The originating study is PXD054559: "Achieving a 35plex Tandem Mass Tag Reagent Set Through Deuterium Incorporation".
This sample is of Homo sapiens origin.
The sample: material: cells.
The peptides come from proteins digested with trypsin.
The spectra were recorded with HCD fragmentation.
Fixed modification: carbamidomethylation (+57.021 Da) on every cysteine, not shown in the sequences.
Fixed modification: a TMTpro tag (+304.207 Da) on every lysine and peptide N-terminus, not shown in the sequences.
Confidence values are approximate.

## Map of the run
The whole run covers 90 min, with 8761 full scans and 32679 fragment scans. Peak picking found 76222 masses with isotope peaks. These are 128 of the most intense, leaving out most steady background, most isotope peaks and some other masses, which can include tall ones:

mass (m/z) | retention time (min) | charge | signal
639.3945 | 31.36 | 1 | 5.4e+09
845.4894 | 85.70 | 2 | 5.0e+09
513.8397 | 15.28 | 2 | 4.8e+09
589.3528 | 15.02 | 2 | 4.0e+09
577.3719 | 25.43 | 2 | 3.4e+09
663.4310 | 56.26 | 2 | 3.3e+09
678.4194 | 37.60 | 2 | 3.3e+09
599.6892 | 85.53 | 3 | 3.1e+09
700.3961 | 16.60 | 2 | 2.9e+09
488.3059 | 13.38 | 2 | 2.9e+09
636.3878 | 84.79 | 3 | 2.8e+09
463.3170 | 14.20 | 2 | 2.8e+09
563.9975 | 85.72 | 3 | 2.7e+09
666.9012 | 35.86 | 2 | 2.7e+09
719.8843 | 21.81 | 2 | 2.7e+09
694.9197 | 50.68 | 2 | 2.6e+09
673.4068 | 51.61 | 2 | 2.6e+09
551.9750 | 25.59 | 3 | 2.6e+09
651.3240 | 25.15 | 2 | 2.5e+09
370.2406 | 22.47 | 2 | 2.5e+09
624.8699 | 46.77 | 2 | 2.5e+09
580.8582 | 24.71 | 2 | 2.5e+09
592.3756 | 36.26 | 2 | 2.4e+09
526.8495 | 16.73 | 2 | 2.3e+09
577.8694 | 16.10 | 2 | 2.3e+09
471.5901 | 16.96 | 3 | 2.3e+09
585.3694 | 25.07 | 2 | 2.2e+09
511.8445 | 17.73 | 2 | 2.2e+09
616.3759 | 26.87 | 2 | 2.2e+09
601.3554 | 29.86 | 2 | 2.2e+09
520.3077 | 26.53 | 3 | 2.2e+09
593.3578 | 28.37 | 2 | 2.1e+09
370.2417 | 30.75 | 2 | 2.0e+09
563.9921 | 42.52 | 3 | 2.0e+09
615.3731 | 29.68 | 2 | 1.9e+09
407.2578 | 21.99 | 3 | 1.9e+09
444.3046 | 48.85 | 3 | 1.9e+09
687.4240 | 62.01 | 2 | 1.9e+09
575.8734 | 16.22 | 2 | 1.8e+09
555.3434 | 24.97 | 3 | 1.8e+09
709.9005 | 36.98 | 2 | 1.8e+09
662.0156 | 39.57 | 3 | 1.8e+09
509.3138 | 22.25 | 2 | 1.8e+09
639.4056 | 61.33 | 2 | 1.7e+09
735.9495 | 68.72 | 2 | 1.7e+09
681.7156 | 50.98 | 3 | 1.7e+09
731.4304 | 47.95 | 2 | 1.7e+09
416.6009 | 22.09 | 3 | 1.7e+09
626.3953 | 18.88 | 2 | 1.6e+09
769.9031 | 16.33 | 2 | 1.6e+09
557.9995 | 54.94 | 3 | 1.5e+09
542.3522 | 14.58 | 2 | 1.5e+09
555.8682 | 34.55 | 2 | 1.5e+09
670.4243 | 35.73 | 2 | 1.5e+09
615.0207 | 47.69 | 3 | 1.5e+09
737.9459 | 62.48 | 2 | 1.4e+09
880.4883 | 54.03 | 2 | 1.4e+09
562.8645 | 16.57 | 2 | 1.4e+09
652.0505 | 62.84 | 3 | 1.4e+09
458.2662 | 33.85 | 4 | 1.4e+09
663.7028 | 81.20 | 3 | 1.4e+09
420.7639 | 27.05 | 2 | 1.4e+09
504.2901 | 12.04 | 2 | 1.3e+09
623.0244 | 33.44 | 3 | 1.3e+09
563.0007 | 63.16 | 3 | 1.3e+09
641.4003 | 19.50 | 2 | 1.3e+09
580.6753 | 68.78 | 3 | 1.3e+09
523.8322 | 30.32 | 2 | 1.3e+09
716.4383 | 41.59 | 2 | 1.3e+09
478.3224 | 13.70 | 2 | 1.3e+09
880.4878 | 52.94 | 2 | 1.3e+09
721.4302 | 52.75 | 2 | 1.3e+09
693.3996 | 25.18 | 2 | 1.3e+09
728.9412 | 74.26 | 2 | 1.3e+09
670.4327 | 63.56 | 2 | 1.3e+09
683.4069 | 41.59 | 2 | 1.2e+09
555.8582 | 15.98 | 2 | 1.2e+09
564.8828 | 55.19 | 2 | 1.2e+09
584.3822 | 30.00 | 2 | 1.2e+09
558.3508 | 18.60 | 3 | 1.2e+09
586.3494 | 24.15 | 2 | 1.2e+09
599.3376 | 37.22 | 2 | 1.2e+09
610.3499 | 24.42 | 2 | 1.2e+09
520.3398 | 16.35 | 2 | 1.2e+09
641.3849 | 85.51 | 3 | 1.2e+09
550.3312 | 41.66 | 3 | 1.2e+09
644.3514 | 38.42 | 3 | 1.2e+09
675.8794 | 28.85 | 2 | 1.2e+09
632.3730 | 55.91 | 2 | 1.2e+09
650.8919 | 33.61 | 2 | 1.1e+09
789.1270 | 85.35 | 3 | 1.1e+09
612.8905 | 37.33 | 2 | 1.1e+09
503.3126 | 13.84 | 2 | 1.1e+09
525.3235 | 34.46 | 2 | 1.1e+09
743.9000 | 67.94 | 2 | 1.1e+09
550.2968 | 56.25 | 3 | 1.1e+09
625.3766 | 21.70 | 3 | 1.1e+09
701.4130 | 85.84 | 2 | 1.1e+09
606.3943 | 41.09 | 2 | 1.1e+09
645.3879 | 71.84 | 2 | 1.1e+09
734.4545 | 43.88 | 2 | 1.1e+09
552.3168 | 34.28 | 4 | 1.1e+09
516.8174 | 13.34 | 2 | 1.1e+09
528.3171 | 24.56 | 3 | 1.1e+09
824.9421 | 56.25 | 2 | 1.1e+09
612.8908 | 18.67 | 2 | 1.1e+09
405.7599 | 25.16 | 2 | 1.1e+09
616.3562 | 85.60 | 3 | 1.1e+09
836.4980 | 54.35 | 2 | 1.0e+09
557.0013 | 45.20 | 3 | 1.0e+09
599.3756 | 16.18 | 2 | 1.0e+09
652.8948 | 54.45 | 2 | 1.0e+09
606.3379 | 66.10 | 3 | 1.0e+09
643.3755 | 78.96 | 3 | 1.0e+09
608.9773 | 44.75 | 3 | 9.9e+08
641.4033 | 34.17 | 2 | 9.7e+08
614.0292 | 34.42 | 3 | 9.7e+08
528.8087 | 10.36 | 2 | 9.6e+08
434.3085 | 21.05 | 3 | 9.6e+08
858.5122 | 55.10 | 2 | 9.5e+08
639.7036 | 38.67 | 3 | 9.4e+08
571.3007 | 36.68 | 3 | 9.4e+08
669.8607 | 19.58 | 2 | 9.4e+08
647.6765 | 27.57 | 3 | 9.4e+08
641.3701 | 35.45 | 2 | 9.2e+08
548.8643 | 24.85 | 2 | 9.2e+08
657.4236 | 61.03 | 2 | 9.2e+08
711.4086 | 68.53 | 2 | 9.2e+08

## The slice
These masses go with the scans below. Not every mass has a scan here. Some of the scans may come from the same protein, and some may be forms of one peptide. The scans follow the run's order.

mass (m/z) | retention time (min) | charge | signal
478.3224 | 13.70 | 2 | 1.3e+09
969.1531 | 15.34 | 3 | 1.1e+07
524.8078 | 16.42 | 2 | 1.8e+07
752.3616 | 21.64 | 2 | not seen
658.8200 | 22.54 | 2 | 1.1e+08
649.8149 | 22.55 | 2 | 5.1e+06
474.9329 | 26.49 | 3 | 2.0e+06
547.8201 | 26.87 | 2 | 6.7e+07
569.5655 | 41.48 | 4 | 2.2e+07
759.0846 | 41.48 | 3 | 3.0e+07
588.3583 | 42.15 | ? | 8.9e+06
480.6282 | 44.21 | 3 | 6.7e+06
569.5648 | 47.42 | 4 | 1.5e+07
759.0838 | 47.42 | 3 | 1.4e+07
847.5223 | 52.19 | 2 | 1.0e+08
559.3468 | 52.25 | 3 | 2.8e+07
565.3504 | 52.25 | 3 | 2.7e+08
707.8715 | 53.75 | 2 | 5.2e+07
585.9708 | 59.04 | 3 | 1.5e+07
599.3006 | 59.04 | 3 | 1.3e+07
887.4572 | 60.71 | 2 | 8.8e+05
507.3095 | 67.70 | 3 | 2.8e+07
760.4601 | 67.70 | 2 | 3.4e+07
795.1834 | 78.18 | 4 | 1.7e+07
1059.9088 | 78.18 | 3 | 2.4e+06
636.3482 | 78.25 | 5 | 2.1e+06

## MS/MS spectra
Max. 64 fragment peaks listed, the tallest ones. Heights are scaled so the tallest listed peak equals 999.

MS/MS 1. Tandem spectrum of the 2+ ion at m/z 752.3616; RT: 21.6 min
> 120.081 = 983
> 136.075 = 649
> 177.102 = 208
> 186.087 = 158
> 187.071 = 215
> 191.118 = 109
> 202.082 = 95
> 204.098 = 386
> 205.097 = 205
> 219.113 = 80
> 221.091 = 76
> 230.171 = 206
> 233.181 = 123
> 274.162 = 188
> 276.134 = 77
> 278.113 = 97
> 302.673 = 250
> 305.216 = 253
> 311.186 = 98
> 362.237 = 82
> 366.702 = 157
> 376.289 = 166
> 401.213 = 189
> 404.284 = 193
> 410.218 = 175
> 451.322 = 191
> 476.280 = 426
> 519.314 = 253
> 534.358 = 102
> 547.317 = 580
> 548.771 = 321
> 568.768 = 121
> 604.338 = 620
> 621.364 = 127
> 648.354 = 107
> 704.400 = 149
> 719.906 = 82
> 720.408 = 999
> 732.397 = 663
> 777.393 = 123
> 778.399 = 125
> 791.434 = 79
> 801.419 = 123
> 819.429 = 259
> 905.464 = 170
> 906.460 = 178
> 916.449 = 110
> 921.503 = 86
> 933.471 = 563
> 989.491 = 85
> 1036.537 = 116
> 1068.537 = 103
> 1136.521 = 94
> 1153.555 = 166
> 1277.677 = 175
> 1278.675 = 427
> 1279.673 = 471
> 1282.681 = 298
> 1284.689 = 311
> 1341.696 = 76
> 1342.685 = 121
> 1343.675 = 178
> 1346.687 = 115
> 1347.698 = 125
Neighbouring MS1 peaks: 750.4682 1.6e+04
Peak labels:
mz,ion
120.081,immonium F
732.397,b(5)+
136.075,immonium Y
604.338,b(4)+
547.317,b(3)+
933.471,b(7)+
476.280,b(2)+
204.098,y(2)+
819.429,b(6)+
305.216,cleaved tag
187.071,y(2)-NH3+
177.102,internal GF-CO
205.097,internal GF
1153.555,b(9)+
186.087,y(2)-H2O+
704.400,a(5)+
801.419,b(6)-H2O+
916.449,b(7)-NH3+
191.118,internal FA-CO
278.113,internal NY
202.082,internal SN
1136.521,b(9)-NH3+
362.237,b(1)+
219.113,internal FA
791.434,a(6)+
276.134,internal GFA
221.091,internal YG
Top candidate: GNAGQSNYGFAN
Chance of being right: 0.99
Competing matches: none in contention
Protein: Fatty acid synthase (FASN, P49327)

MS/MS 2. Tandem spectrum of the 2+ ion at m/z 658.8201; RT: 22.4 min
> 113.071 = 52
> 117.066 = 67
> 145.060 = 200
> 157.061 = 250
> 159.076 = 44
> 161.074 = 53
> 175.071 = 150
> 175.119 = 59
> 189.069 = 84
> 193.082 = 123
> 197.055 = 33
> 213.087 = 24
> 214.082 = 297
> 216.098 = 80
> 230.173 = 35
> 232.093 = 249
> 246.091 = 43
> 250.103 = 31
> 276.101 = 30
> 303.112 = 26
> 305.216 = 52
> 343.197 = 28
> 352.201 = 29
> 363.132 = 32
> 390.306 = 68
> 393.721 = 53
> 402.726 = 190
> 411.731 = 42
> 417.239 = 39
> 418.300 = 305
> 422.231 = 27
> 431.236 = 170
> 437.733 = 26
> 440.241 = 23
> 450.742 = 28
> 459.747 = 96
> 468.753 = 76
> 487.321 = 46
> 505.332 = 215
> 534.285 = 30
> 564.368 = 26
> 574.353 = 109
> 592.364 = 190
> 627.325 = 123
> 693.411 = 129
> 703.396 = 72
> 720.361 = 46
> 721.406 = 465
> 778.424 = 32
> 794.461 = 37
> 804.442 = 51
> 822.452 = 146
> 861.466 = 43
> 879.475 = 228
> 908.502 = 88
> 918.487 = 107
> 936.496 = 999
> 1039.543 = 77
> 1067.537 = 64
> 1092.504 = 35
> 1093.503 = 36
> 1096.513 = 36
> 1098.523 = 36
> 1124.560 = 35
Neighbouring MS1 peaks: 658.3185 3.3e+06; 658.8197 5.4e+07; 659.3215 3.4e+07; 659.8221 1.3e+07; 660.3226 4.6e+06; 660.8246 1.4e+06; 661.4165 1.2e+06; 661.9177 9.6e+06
Peak labels:
mz,ion
936.496,b(7)+
721.406,b(4)+
418.300,b(1)+
232.093,y(3)-H2O+
879.475,b(6)+
505.332,b(2)+
145.060,internal GS
592.364,b(3)+
175.071,y(2)-H2O+
822.452,b(5)+
693.411,a(4)+
193.082,y(2)+
574.353,b(3)-H2O+
918.487,b(7)-H2O+
908.502,a(7)+
189.069,internal GM
216.098,internal TGG
1039.543,a(8)+
703.396,b(4)-H2O+
390.306,a(1)+
117.066,internal GS-CO
1067.537,b(8)+
161.074,internal GM-CO
305.216,cleaved tag
804.442,b(5)-H2O+
487.321,b(2)-H2O+
159.076,internal TG
246.091,internal GGM
861.466,b(6)-H2O+
794.461,a(5)+
1124.560,b(9)+
363.132,y(4)-H2O+
250.103,y(3)+
276.101,internal MGS
564.368,a(3)+
303.112,internal GGMG
Top candidate: LSSETGGMGSS
Chance of being right: 0.99
Competing matches: none in contention
Protein: Poly(rC)-binding protein 2 (PCBP2, Q15366)

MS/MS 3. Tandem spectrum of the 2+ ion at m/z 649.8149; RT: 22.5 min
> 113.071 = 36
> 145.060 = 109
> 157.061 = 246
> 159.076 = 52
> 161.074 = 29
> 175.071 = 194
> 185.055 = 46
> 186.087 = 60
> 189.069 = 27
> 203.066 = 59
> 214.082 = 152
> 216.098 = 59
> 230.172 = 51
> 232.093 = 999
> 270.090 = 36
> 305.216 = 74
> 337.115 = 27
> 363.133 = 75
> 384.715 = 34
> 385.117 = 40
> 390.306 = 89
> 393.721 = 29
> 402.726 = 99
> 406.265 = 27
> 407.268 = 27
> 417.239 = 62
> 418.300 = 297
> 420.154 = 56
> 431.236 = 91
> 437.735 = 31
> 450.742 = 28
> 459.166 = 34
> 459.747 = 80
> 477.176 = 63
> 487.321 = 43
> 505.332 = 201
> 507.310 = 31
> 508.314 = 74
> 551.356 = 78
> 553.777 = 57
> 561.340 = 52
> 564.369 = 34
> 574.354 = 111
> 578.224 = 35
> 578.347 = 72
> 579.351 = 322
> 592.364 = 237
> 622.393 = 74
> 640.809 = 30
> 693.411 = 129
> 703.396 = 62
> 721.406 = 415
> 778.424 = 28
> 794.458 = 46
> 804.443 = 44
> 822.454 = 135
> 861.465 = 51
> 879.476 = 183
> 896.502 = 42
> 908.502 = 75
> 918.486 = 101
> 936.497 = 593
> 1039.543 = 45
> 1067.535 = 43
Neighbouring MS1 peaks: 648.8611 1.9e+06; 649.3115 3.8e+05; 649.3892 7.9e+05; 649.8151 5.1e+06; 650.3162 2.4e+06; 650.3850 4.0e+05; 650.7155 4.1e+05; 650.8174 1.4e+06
Peak labels:
mz,ion
232.093,y(3)+
936.497,b(7)+
721.406,b(4)+
418.300,b(1)+
157.061,y(2)-H2O+
592.364,b(3)+
505.332,b(2)+
175.071,y(2)+
879.476,b(6)+
214.082,y(3)-H2O+
822.454,b(5)+
693.411,a(4)+
574.354,b(3)-H2O+
145.060,internal GS
918.486,b(7)-H2O+
390.306,a(1)+
908.502,a(7)+
363.133,y(4)+
305.216,cleaved tag
477.176,y(6)+
703.396,b(4)-H2O+
216.098,internal TGG
420.154,y(5)+
159.076,internal TG
861.465,b(6)-H2O+
794.458,a(5)+
1039.543,a(8)+
804.443,b(5)-H2O+
487.321,b(2)-H2O+
1067.535,b(8)+
578.224,y(7)+
459.166,y(6)-H2O+
564.369,a(3)+
640.809,p-H2O++
161.074,internal GM-CO
189.069,internal GM
Top candidate: LSSETGGMGSS[Dehydrated]
Chance of being right: 0.45
Competing matches: LSSETGGMGS[Dehydrated]S - 0.45
Protein: Poly(rC)-binding protein 2 (PCBP2, Q15366)

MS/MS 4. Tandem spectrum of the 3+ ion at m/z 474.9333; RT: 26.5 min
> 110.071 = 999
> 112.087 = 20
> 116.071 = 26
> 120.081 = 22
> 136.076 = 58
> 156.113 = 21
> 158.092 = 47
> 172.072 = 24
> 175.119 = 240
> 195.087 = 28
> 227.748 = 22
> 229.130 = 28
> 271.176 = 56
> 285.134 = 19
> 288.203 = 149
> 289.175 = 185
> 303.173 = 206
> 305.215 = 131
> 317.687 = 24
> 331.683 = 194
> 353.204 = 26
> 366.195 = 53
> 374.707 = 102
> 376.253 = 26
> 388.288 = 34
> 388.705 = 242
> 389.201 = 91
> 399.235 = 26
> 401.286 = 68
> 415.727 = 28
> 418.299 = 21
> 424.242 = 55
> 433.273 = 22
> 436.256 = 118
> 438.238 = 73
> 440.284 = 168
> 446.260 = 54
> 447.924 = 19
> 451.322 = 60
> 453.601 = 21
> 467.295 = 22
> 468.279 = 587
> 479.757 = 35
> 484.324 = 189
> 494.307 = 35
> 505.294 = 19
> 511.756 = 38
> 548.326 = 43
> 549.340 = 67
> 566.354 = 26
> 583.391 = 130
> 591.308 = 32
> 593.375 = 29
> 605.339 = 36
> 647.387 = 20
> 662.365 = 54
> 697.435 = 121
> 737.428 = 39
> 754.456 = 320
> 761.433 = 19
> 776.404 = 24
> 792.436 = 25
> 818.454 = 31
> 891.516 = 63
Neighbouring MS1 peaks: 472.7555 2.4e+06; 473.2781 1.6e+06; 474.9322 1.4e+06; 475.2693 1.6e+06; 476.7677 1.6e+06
Peak labels:
mz,ion
110.071,immonium H
468.279,b(1)+
754.456,y(7)-CH4SO+
388.705,b(4)++
175.119,y(1)+
303.173,b(2)++
331.683,b(3)++
484.324,y(4)-CH4SO+
440.284,a(1)+
288.203,y(2)+
305.215,cleaved tag
583.391,y(5)-CH4SO+
697.435,y(6)-CH4SO+
438.238,b(5)++
401.286,y(3)+
891.516,y(8)-CH4SO+
136.076,immonium Y
271.176,y(2)-NH3+
662.365,b(3)+
158.092,y(1)-NH3+
548.326,y(4)+
511.756,b(6)++
605.339,b(2)+
818.454,y(7)+
195.087,internal HG
776.404,b(4)+
172.072,internal GN
453.601,p-CH4SO+++
647.387,y(5)+
112.087,immonium R-NH3
761.433,y(6)+
Top candidate: YHGNVM[Oxidation]LLR
Chance of being right: 0.99
Competing matches: none in contention
Protein: Fatty acid synthase (FASN, P49327)

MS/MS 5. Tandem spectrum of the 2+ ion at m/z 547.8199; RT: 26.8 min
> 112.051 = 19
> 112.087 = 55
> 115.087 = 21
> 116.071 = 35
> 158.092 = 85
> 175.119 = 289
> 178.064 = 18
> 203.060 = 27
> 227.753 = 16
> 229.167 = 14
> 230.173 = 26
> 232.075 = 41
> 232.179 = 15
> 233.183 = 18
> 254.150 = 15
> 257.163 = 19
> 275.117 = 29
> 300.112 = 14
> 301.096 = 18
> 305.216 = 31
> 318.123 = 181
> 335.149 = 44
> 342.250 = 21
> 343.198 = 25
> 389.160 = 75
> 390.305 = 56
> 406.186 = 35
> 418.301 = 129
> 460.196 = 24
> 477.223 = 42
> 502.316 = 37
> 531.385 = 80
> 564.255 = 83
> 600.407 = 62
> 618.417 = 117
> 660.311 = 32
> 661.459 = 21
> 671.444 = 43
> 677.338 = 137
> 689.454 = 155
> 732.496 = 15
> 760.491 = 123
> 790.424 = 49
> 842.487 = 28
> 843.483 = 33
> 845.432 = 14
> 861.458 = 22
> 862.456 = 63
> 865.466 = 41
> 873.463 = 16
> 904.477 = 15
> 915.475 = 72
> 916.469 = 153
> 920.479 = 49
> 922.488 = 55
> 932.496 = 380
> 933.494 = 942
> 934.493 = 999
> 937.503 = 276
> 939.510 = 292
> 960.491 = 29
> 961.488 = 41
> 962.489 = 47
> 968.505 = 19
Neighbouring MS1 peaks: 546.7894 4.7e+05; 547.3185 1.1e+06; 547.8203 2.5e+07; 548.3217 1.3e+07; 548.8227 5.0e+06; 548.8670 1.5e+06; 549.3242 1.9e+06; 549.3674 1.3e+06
Peak labels:
mz,ion
175.119,y(1)+
318.123,y(2)-NH3+
689.454,b(4)+
677.338,y(6)+
418.301,b(1)+
760.491,b(5)+
618.417,b(3)+
158.092,y(1)-NH3+
564.255,y(5)+
531.385,b(2)+
389.160,y(3)-NH3+
600.407,b(3)-H2O+
390.305,a(1)+
112.087,immonium R-NH3
335.149,y(2)+
671.444,b(4)-H2O+
477.223,y(4)+
406.186,y(3)+
660.311,y(6)-NH3+
305.216,cleaved tag
343.198,internal LSAA
460.196,y(4)-NH3+
661.459,a(4)+
732.496,a(5)+
Top candidate: LLSAACR
Chance of being right: 0.99
Competing matches: none in contention
Protein: Fatty acid synthase (FASN, P49327) (or a close relative)

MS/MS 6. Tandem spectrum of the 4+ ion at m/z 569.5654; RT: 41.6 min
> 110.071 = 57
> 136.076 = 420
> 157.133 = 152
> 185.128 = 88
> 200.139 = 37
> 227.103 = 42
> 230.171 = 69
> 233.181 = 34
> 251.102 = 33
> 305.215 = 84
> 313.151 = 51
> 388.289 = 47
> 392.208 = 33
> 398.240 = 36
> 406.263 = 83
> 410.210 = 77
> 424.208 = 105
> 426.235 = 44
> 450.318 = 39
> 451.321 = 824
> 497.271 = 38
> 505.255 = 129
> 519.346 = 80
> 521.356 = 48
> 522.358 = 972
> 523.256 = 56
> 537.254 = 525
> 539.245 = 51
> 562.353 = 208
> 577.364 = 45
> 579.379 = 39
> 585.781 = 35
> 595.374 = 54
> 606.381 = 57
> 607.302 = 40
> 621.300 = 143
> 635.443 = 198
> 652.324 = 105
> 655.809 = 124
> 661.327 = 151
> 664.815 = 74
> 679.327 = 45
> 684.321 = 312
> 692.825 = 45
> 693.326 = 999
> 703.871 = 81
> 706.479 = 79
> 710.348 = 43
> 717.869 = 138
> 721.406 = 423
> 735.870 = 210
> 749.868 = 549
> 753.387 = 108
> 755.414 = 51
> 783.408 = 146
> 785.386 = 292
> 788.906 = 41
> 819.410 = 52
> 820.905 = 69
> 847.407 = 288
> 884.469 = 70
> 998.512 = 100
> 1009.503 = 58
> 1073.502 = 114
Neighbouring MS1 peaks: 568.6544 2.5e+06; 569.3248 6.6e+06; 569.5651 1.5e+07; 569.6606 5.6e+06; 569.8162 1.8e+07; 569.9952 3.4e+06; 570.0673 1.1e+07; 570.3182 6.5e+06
Peak labels:
mz,ion
693.326,b(11)++
522.358,y(2)+
451.321,y(1)+
749.868,b(12)++
537.254,b(7)++
684.321,b(11)-H2O++
785.386,b(13)++
847.407,b(5)+
635.443,y(3)+
157.133,internal LA-CO
783.408,b(5)-CH4SO+
621.300,b(9)++
655.809,b(10)-H2O++
1073.502,b(7)+
424.208,b(5)++
185.128,internal LA
305.215,cleaved tag
706.479,y(4)+
664.815,b(10)++
820.905,b(14)++
1009.503,b(7)-CH4SO+
110.071,immonium H
819.410,a(5)+
313.151,internal PASG
539.245,internal PEPASG
426.235,internal PASGL
710.348,b(4)+
227.103,internal PE
497.271,internal PASGLA
585.781,b(8)++
Top candidate: SNM[Oxidation]GHPEPASGLAALAK
Chance of being right: 0.99
Competing matches: none in contention
Protein: Fatty acid synthase (FASN, P49327)

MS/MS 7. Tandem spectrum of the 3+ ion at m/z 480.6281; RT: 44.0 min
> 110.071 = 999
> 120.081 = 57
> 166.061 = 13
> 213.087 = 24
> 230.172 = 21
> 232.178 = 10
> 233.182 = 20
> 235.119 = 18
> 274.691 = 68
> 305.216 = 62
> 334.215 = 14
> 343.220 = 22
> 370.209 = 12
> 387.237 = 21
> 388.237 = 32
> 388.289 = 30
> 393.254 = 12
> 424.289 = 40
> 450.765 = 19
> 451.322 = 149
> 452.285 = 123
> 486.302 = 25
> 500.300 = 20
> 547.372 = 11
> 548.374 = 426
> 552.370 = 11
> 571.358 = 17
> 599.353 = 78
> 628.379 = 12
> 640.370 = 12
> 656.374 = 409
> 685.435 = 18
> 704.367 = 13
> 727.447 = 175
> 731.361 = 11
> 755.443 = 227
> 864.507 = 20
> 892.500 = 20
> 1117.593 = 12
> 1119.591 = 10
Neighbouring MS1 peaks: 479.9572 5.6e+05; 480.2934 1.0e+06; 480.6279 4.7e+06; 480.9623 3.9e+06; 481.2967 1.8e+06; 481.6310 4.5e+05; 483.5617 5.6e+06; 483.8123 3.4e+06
Peak labels:
mz,ion
110.071,immonium H
548.374,y(2)+
656.374,b(3)+
755.443,b(4)+
727.447,a(4)+
451.322,y(1)+
452.285,b(1)+
599.353,b(2)+
274.691,y(2)++
305.216,cleaved tag
120.081,immonium F
424.289,a(1)+
343.220,y(3)++
864.507,a(5)+
892.500,b(5)+
235.119,internal HP
685.435,y(3)+
571.358,a(2)+
628.379,a(3)+
Top candidate: FFGVHPK
Chance of being right: 0.99
Competing matches: none in contention
Protein: Fatty acid synthase (FASN, P49327)

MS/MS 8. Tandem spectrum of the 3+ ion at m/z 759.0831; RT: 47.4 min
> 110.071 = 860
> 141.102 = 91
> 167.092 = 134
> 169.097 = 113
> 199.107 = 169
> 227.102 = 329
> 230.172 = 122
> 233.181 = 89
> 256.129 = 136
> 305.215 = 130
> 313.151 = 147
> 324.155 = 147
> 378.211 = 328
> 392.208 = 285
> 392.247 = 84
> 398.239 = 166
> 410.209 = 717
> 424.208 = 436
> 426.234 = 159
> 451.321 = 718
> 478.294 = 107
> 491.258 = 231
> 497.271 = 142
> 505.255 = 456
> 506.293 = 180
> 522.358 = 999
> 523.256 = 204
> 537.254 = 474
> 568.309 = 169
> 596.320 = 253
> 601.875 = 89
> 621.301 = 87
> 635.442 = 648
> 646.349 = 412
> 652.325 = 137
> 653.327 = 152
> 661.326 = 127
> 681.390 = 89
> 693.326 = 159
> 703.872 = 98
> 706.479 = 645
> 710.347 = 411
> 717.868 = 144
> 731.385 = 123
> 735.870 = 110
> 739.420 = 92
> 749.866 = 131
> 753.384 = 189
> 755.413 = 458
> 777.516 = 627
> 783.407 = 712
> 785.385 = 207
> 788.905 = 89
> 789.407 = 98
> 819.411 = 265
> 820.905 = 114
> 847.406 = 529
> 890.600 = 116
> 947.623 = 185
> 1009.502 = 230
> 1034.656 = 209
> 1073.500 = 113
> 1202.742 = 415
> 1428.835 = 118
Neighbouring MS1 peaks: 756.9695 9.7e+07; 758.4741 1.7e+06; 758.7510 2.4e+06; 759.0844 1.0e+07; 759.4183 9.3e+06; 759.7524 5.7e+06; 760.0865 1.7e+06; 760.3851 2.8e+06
Same neutral mass as scan 6, in a different charge state, but 6 min later. Shared peaks include that scan's b(11)++, b(12)++, b(13)++, b(14)++, y(1)+, y(2)+, y(3)+ and y(4)+.
Peak labels:
mz,ion
522.358,y(2)+
110.071,immonium H
451.321,y(1)+
783.407,b(5)-CH4SO+
635.442,y(3)+
706.479,y(4)+
777.516,y(5)+
847.406,b(5)+
537.254,b(7)++
424.208,b(5)++
1202.742,y(10)+
646.349,b(4)-CH4SO+
710.347,b(4)+
227.102,internal PE
819.411,a(5)+
1009.502,b(7)-CH4SO+
1034.656,y(8)+
785.385,b(13)++
947.623,y(7)+
506.293,b(2)+
199.107,internal PE-CO
426.234,internal PASGL
693.326,b(11)++
653.327,b(3)+
313.151,internal PASG
324.155,internal PEP
497.271,internal PASGLA
256.129,internal PAS
749.866,b(12)++
305.215,cleaved tag
1428.835,y(12)+
890.600,y(6)+
820.905,b(14)++
169.097,internal PA
1073.500,b(7)+
478.294,a(2)+
141.102,internal PA-CO
601.875,y(10)++
621.301,b(9)++
392.247,b(1)+
Top candidate: SNM[Oxidation]GHPEPASGLAALAK
Chance of being right: 0.99
Competing matches: none in contention
Protein: Fatty acid synthase (FASN, P49327)

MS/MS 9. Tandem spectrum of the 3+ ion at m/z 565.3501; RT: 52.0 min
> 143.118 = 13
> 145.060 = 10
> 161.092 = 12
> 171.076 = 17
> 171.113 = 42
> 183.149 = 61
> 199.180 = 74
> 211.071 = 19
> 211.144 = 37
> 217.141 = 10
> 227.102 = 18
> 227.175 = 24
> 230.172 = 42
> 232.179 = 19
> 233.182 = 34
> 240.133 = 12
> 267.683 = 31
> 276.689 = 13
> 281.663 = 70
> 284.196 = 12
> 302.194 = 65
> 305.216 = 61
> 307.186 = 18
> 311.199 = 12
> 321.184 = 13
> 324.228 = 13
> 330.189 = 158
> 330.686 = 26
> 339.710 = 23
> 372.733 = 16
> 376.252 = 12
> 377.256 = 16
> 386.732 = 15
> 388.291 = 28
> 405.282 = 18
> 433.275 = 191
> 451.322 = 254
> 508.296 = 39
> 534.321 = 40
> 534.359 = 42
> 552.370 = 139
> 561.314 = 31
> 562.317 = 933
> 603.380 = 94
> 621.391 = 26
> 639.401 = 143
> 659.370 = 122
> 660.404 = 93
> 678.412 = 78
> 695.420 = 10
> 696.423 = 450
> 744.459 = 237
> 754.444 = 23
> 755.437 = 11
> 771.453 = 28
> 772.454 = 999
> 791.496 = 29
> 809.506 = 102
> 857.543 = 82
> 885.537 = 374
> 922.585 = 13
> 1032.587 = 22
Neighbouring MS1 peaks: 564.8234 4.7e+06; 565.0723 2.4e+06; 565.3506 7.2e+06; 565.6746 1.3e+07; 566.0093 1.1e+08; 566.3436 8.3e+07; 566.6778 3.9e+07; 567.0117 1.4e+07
Peak labels:
mz,ion
772.454,b(4)+
562.317,b(2)+
696.423,y(4)+
885.537,b(5)+
451.322,y(1)+
744.459,a(4)+
433.275,b(1)+
639.401,y(3)+
552.370,y(2)+
659.370,b(3)+
809.506,y(5)+
857.543,a(5)+
678.412,y(4)-H2O+
199.180,internal LL-CO
183.149,internal PL-CO
305.216,cleaved tag
534.359,y(2)-H2O+
171.113,internal IG
534.321,a(2)+
211.144,internal PL
267.683,y(2)-H2O++
791.496,y(5)-H2O+
621.391,y(3)-H2O+
227.175,internal LL
754.444,b(4)-H2O+
339.710,y(4)-H2O++
227.102,internal EP
405.282,a(1)+
143.118,internal IG-CO
276.689,y(2)++
324.228,internal PLL
922.585,y(6)+
284.196,internal LIG
311.199,y(3)-H2O++
145.060,internal GS
Top candidate: QEPLLIGSTK
Chance of being right: 0.99
Competing matches: none in contention
Protein: Fatty acid synthase (FASN, P49327)

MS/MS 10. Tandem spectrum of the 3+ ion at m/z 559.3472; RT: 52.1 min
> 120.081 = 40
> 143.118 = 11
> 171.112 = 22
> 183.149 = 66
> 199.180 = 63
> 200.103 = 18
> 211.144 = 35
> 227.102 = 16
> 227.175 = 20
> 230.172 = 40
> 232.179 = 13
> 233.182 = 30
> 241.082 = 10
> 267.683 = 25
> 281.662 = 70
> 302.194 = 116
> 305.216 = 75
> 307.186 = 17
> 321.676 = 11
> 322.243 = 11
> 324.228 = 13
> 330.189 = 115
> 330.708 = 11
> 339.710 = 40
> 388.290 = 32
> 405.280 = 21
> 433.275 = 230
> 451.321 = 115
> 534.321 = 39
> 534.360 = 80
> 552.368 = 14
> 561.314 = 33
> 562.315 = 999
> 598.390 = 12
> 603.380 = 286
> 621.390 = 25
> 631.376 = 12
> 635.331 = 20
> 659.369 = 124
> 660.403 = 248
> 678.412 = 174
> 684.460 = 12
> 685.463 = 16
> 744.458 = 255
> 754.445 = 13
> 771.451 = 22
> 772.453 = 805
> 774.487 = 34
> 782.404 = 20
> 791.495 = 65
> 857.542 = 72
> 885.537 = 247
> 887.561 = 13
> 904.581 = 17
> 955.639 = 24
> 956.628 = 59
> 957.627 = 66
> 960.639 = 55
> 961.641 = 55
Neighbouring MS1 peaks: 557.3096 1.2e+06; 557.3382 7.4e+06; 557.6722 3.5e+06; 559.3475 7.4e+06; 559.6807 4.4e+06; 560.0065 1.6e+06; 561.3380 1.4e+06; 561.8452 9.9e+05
Against scan 9, the neutral mass is about 18.01 Da lighter. Recurring here: scan 9's b(1)+, b(2)+, b(3)+, b(4)+, b(5)+ and y(1)+. Moved by the same mass, divided by the ion's charge: scan 9's y(2)+ to 534.360, y(2)++ to 267.683, y(3)+ to 621.390, y(4)+ to 678.412, y(5)+ to 791.495.
Peak labels:
mz,ion
562.315,b(2)+
772.453,b(4)+
603.380,y(3)-H2O+
744.458,a(4)+
660.403,y(4)-H2O+
885.537,b(5)+
433.275,b(1)+
678.412,y(4)+
659.369,b(3)+
302.194,y(3)-H2O++
451.321,y(1)+
534.360,y(2)+
305.216,cleaved tag
857.542,a(5)+
183.149,internal PL-CO
791.495,y(5)+
199.180,internal LL-CO
339.710,y(4)++
534.321,a(2)+
211.144,internal PL
267.683,y(2)++
621.390,y(3)+
171.112,internal IG
405.280,a(1)+
227.175,internal LL
904.581,y(6)+
227.102,internal EP
754.445,b(4)-H2O+
324.228,internal PLL
887.561,y(6)-NH3+
631.376,a(3)+
143.118,internal IG-CO
330.708,y(4)-H2O++
Top candidate: QEPLLIGST[Dehydrated]K
Chance of being right: 0.65
Competing matches: QEPLLIGS[Dehydrated]TK - 0.25
Protein: Fatty acid synthase (FASN, P49327)

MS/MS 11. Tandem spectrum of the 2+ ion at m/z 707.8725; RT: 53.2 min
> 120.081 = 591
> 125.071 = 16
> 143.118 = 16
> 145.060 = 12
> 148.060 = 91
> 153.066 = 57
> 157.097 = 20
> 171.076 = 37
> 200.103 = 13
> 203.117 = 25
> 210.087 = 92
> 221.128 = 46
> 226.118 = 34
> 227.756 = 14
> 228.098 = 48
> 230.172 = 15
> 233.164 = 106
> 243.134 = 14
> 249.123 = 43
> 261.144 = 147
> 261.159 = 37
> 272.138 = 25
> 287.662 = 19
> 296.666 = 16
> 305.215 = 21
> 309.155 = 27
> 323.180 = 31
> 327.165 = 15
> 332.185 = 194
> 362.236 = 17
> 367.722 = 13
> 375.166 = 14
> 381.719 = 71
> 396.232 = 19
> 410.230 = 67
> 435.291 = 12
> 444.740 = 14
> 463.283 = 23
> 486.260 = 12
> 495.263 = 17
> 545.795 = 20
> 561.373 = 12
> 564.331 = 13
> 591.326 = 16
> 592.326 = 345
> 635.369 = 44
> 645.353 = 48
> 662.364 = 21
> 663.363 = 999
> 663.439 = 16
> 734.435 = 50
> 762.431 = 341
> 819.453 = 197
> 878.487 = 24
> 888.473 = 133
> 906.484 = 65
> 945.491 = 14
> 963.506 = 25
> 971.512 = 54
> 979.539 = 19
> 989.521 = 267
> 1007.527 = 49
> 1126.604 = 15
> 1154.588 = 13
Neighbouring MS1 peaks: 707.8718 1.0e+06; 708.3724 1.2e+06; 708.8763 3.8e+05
Peak labels:
mz,ion
663.363,b(4)+
120.081,immonium F
592.326,b(3)+
762.431,b(5)+
989.521,b(8)-H2O+
819.453,b(6)+
261.144,y(2)+
888.473,b(7)-H2O+
233.164,internal FL-CO
148.060,y(1)+
906.484,b(7)+
734.435,a(5)+
1007.527,b(8)+
645.353,b(4)-H2O+
221.128,internal TF-CO
635.369,a(4)+
249.123,internal TF
261.159,internal FL
878.487,a(7)+
463.283,b(2)+
305.215,cleaved tag
157.097,internal VG
979.539,a(8)+
362.236,b(1)+
243.134,y(2)-H2O+
564.331,a(3)+
145.060,internal GS
435.291,a(2)+
Top candidate: GTEAVGSTFLE
Chance of being right: 0.99
Competing matches: none in contention
Protein: Alpha-1-antiproteinase (SERPINA1, P34955, Bos taurus), a common contaminant

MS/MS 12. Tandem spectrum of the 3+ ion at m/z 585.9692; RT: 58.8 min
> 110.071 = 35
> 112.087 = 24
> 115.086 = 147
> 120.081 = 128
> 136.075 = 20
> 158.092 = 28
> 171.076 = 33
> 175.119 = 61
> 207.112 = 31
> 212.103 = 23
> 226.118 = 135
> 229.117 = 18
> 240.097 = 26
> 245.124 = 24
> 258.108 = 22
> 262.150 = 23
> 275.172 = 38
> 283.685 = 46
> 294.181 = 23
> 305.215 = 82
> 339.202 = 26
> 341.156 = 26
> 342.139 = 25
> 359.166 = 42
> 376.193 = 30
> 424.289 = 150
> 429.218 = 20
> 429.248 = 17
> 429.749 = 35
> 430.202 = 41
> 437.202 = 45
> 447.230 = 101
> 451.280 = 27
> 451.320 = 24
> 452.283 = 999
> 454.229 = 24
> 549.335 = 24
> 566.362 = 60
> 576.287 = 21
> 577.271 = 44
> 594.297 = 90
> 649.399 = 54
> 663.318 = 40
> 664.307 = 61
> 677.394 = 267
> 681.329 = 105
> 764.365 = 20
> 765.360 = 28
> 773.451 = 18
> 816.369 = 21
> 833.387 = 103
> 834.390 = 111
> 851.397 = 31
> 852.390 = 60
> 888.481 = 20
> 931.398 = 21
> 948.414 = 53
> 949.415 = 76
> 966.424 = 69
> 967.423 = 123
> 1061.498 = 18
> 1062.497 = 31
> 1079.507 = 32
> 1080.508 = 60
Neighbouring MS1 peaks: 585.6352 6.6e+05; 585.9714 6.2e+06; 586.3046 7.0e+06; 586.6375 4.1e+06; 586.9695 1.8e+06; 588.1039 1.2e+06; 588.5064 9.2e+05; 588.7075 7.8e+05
Peak labels:
mz,ion
452.283,b(1)+
677.394,b(3)+
424.289,a(1)+
226.118,internal PQ
120.081,immonium F
834.390,y(8)-H2O+ isotope
681.329,y(6)+
833.387,y(8)-H2O+
447.230,y(4)+
594.297,y(5)+
305.215,cleaved tag
966.424,y(9)+
175.119,y(1)+
664.307,y(6)-NH3+
649.399,a(3)+
948.414,y(9)-H2O+
577.271,y(5)-NH3+
359.166,y(3)-NH3+
430.202,y(4)-NH3+
663.318,y(6)-H2O+
171.076,internal ST[Dehydrated]
1079.507,y(10)+
851.397,y(8)+
376.193,y(3)+
158.092,y(1)-NH3+
240.097,internal ST[Dehydrated]S-H2O
339.202,internal PQL
454.229,internal PQLD
549.335,b(2)+
112.087,immonium R-NH3
245.124,y(2)-NH3+
262.150,y(2)+
258.108,internal ST[Dehydrated]S
576.287,y(5)-H2O+
764.365,y(7)+
888.481,b(5)-NH3+
429.218,y(4)-H2O+
773.451,b(4)-NH3+
229.117,internal LD
1061.498,y(10)-H2O+
Top candidate: FPQLDST[Dehydrated]SFANSR
Chance of being right: 0.65
Competing matches: FPQLDS[Dehydrated]TSFANSR - 0.20; FPQLDSTS[Dehydrated]FANSR - 0.05
Protein: Fatty acid synthase (FASN, P49327)

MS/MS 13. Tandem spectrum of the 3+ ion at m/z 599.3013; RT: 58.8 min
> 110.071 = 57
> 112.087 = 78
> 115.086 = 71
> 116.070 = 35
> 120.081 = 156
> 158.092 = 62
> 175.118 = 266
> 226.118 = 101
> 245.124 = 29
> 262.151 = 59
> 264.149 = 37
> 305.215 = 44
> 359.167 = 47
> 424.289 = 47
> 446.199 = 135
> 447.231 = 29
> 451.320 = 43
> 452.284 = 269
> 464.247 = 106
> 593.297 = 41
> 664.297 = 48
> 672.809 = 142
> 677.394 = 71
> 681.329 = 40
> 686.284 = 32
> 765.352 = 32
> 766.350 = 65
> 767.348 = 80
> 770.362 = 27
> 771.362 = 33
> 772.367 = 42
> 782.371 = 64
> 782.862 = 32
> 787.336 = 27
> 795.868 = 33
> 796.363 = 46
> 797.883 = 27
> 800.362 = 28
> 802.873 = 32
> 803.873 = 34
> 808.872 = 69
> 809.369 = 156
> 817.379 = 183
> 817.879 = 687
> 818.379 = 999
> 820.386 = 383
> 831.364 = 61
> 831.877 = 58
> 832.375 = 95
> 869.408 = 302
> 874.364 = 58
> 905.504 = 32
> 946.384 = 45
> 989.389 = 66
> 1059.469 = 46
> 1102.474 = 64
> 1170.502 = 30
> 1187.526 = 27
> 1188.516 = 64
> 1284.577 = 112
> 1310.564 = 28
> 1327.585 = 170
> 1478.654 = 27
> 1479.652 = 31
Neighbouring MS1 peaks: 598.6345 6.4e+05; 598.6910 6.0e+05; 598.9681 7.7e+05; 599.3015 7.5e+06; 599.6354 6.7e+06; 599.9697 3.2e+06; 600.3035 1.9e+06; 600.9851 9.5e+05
Peak labels:
mz,ion
869.408,y(8)+
452.284,b(1)+
175.118,y(1)+
1327.585,y(12)-NH3+
120.081,immonium F
672.809,y(12)++
112.087,immonium R-NH3
677.394,b(3)+
989.389,y(9)-NH3+
1102.474,y(10)-NH3+
782.371,y(7)+
158.092,y(1)-NH3+
262.151,y(2)+
664.297,y(6)-NH3+
424.289,a(1)+
359.167,y(3)-NH3+
305.215,cleaved tag
593.297,p-H2O+++
681.329,y(6)+
765.352,y(7)-NH3+
447.231,y(4)+
245.124,y(2)-NH3+
Top candidate: FPQLDSTSFANSR with a sodium ion in place of a proton (+21.982 Da) (unlocalised)
Chance of being right: 0.90
Competing matches: none in contention
Protein: Fatty acid synthase (FASN, P49327)

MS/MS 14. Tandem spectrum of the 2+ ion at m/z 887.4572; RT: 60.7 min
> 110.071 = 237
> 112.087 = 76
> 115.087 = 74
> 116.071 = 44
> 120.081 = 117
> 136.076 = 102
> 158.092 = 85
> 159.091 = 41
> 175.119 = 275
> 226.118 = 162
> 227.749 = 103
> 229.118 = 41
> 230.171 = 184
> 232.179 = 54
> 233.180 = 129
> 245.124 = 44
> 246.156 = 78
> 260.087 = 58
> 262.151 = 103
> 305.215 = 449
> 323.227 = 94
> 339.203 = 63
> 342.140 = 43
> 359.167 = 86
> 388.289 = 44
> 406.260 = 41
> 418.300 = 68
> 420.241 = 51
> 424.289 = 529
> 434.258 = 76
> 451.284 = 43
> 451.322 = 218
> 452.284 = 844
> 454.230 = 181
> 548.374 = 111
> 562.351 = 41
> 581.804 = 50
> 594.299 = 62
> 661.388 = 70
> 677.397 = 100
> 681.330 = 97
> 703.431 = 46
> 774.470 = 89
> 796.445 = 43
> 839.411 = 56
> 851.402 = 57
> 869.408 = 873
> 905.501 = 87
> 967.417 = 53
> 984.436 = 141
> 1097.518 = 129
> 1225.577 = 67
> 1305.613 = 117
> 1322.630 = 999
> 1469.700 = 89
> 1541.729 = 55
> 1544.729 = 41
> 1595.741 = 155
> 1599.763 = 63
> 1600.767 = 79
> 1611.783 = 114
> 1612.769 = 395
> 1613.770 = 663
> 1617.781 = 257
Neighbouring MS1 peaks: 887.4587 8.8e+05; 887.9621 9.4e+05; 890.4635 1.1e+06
Relative to scan 13, this peptide measures about 21.98 Da lighter. Shared peaks include scan 13's b(1)+, b(3)+, y(1)+, y(2)+, y(6)+ and y(8)+.
Peak labels:
mz,ion
1322.630,y(12)+
869.408,y(8)+
452.284,b(1)+
424.289,a(1)+
305.215,cleaved tag
175.119,y(1)+
454.230,internal PQLD
226.118,internal PQ
984.436,y(9)+
1097.518,y(10)+
1305.613,y(12)-NH3+
120.081,immonium F
262.151,y(2)+
677.397,b(3)+
681.330,y(6)+
905.501,b(5)+
359.167,y(3)-NH3+
158.092,y(1)-NH3+
112.087,immonium R-NH3
1225.577,y(11)+
339.203,internal PQL
594.299,y(5)+
851.402,y(8)-H2O+
967.417,y(9)-NH3+
245.124,y(2)-NH3+
229.118,internal LD
Top candidate: FPQLDSTSFANSR
Chance of being right: 0.99
Competing matches: none in contention
Protein: Fatty acid synthase (FASN, P49327)

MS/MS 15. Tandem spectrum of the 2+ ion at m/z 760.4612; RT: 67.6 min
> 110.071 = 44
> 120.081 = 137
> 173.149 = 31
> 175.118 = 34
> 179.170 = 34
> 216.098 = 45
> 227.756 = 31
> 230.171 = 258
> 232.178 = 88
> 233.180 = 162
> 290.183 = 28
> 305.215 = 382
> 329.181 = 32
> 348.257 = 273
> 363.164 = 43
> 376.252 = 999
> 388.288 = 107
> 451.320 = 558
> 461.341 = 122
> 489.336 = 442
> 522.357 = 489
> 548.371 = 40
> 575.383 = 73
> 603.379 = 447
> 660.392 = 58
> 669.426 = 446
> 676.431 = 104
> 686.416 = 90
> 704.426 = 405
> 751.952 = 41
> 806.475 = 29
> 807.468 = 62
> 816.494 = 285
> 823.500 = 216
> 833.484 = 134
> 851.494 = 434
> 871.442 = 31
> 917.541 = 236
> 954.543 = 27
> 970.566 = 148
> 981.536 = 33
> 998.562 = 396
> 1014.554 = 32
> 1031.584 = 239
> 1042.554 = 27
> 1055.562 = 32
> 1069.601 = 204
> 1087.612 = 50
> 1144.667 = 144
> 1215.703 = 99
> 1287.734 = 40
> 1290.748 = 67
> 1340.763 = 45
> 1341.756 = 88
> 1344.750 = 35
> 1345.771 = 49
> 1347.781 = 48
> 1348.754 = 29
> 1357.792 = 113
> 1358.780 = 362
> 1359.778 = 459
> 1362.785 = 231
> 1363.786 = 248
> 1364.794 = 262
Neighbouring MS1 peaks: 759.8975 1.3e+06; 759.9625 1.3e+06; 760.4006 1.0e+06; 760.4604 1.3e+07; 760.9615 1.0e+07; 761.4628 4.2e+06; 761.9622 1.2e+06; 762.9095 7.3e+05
Peak labels:
mz,ion
376.252,b(1)+
451.320,y(1)+
522.357,y(2)+
603.379,b(3)+
669.426,y(3)+
489.336,b(2)+
851.494,b(5)+
704.426,b(4)+
998.562,b(6)+
305.215,cleaved tag
816.494,y(4)+
348.257,a(1)+
1031.584,y(6)+
917.541,y(5)+
823.500,a(5)+
1069.601,b(7)+
970.566,a(6)+
1144.667,y(7)+
120.081,immonium F
833.484,b(5)-H2O+
461.341,a(2)+
676.431,a(4)+
686.416,b(4)-H2O+
575.383,a(3)+
216.098,internal NT
363.164,internal NTF
751.952,p-NH3++
981.536,b(6)-NH3+
1014.554,y(6)-NH3+
329.181,internal INT
Top candidate: AINTFFAK
Chance of being right: 0.99
Competing matches: none in contention
Protein: La-related protein 4 (LARP4, Q71RC2)

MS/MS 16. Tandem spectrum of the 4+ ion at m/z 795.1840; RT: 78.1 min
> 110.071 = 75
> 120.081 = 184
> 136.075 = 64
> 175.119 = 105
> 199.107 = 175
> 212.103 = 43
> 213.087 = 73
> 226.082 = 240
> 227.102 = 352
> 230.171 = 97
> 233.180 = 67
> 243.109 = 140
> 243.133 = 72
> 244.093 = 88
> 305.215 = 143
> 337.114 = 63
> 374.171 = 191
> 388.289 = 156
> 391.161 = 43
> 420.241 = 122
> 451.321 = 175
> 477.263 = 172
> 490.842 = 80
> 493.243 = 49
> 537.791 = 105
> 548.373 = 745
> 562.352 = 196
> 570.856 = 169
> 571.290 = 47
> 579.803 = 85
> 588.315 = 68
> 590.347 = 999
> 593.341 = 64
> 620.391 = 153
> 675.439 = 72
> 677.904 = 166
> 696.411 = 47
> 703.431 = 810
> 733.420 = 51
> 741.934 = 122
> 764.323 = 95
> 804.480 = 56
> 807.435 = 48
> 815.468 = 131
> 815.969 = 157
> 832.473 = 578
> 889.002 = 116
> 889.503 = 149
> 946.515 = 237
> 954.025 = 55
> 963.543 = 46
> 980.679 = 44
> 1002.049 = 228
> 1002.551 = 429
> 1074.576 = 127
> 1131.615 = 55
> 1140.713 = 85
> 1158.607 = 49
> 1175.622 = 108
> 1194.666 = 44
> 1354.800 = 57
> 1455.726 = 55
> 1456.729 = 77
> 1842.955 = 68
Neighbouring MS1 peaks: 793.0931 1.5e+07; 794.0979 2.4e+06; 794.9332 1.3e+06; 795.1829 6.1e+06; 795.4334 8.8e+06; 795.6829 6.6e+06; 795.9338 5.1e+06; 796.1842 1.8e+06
Peak labels:
mz,ion
590.347,b(3)+
703.431,b(4)+
548.373,y(2)+
832.473,b(5)+
1002.551,y(11)++ isotope
227.102,internal PE
226.082,internal EN-H2O
946.515,b(6)+
1002.049,y(11)++
562.352,a(3)+
374.171,internal PEF
120.081,immonium F
199.107,internal TP
451.321,y(1)+
477.263,b(2)+
570.856,y(4)++
677.904,y(6)++
815.969,y(8)++ isotope
620.391,y(5)++
889.503,y(9)++ isotope
305.215,cleaved tag
243.109,internal NQ
815.468,y(8)++
1074.576,b(7)+
420.241,b(1)+
741.934,y(7)++
889.002,y(9)++
1175.622,b(8)+
764.323,internal PEFFQD
244.093,internal EN
1140.713,y(4)+
490.842,y(3)++
675.439,a(4)+
243.133,internal LE
593.341,internal CK
1354.800,y(6)+
804.480,a(5)+
733.420,y(7)-NH3++
1158.607,b(8)-NH3+
807.435,internal DVCK
980.679,y(3)+
391.161,internal FQD
Top candidate: DGLLENQTPEFFQDVCKPK
Chance of being right: 0.99
Competing matches: none in contention
Protein: Fatty acid synthase (FASN, P49327)

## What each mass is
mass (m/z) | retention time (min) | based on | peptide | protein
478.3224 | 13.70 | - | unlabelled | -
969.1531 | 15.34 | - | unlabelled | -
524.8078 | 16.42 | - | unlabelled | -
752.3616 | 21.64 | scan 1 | GNAGQSNYGFAN | FASN
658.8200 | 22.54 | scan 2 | LSSETGGMGSS | PCBP2
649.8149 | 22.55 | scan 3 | LSSETGGMGSS[Dehydrated] (site uncertain) | PCBP2
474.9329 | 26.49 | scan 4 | YHGNVM[Oxidation]LLR | FASN
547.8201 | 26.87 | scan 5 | LLSAACR | FASN (or a close relative)
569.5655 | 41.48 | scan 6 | SNM[Oxidation]GHPEPASGLAALAK | FASN
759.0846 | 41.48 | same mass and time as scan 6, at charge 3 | SNM[Oxidation]GHPEPASGLAALAK | FASN
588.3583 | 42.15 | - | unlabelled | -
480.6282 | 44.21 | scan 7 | FFGVHPK | FASN
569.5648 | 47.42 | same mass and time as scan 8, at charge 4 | SNM[Oxidation]GHPEPASGLAALAK | FASN
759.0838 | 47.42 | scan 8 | SNM[Oxidation]GHPEPASGLAALAK | FASN
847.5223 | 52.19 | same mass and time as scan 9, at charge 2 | QEPLLIGSTK | FASN
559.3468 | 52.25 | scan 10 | QEPLLIGST[Dehydrated]K (site uncertain) | FASN
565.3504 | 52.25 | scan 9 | QEPLLIGSTK | FASN
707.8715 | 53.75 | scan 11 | GTEAVGSTFLE | SERPINA1 of Bos taurus, a contaminant
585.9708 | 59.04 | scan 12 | FPQLDST[Dehydrated]SFANSR (site uncertain) | FASN
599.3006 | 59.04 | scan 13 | FPQLDSTSFANSR with a sodium ion in place of a proton (+21.982 Da) (unlocalised) | FASN
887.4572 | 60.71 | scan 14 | FPQLDSTSFANSR | FASN
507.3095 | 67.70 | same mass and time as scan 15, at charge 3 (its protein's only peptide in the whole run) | AINTFFAK | LARP4 (rests on one peptide)
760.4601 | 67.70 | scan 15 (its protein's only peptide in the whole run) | AINTFFAK | LARP4 (rests on one peptide)
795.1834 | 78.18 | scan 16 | DGLLENQTPEFFQDVCKPK | FASN
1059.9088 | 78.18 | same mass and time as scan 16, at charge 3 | DGLLENQTPEFFQDVCKPK | FASN
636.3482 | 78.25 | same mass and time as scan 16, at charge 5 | DGLLENQTPEFFQDVCKPK | FASN

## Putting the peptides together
- Scans 1, 4, 5, 6, 7, 8, 9, 10, 12, 13, 14 and 16: 8 peptides of Fatty acid synthase (FASN, P49327). These scans cover residues 64-70, 317-343, 1181-1187, 1712-1724, 1977-1995, 2027-2038 and 2439-2447 of its 2511 residues. 1 of the peptides could also come from a close relative.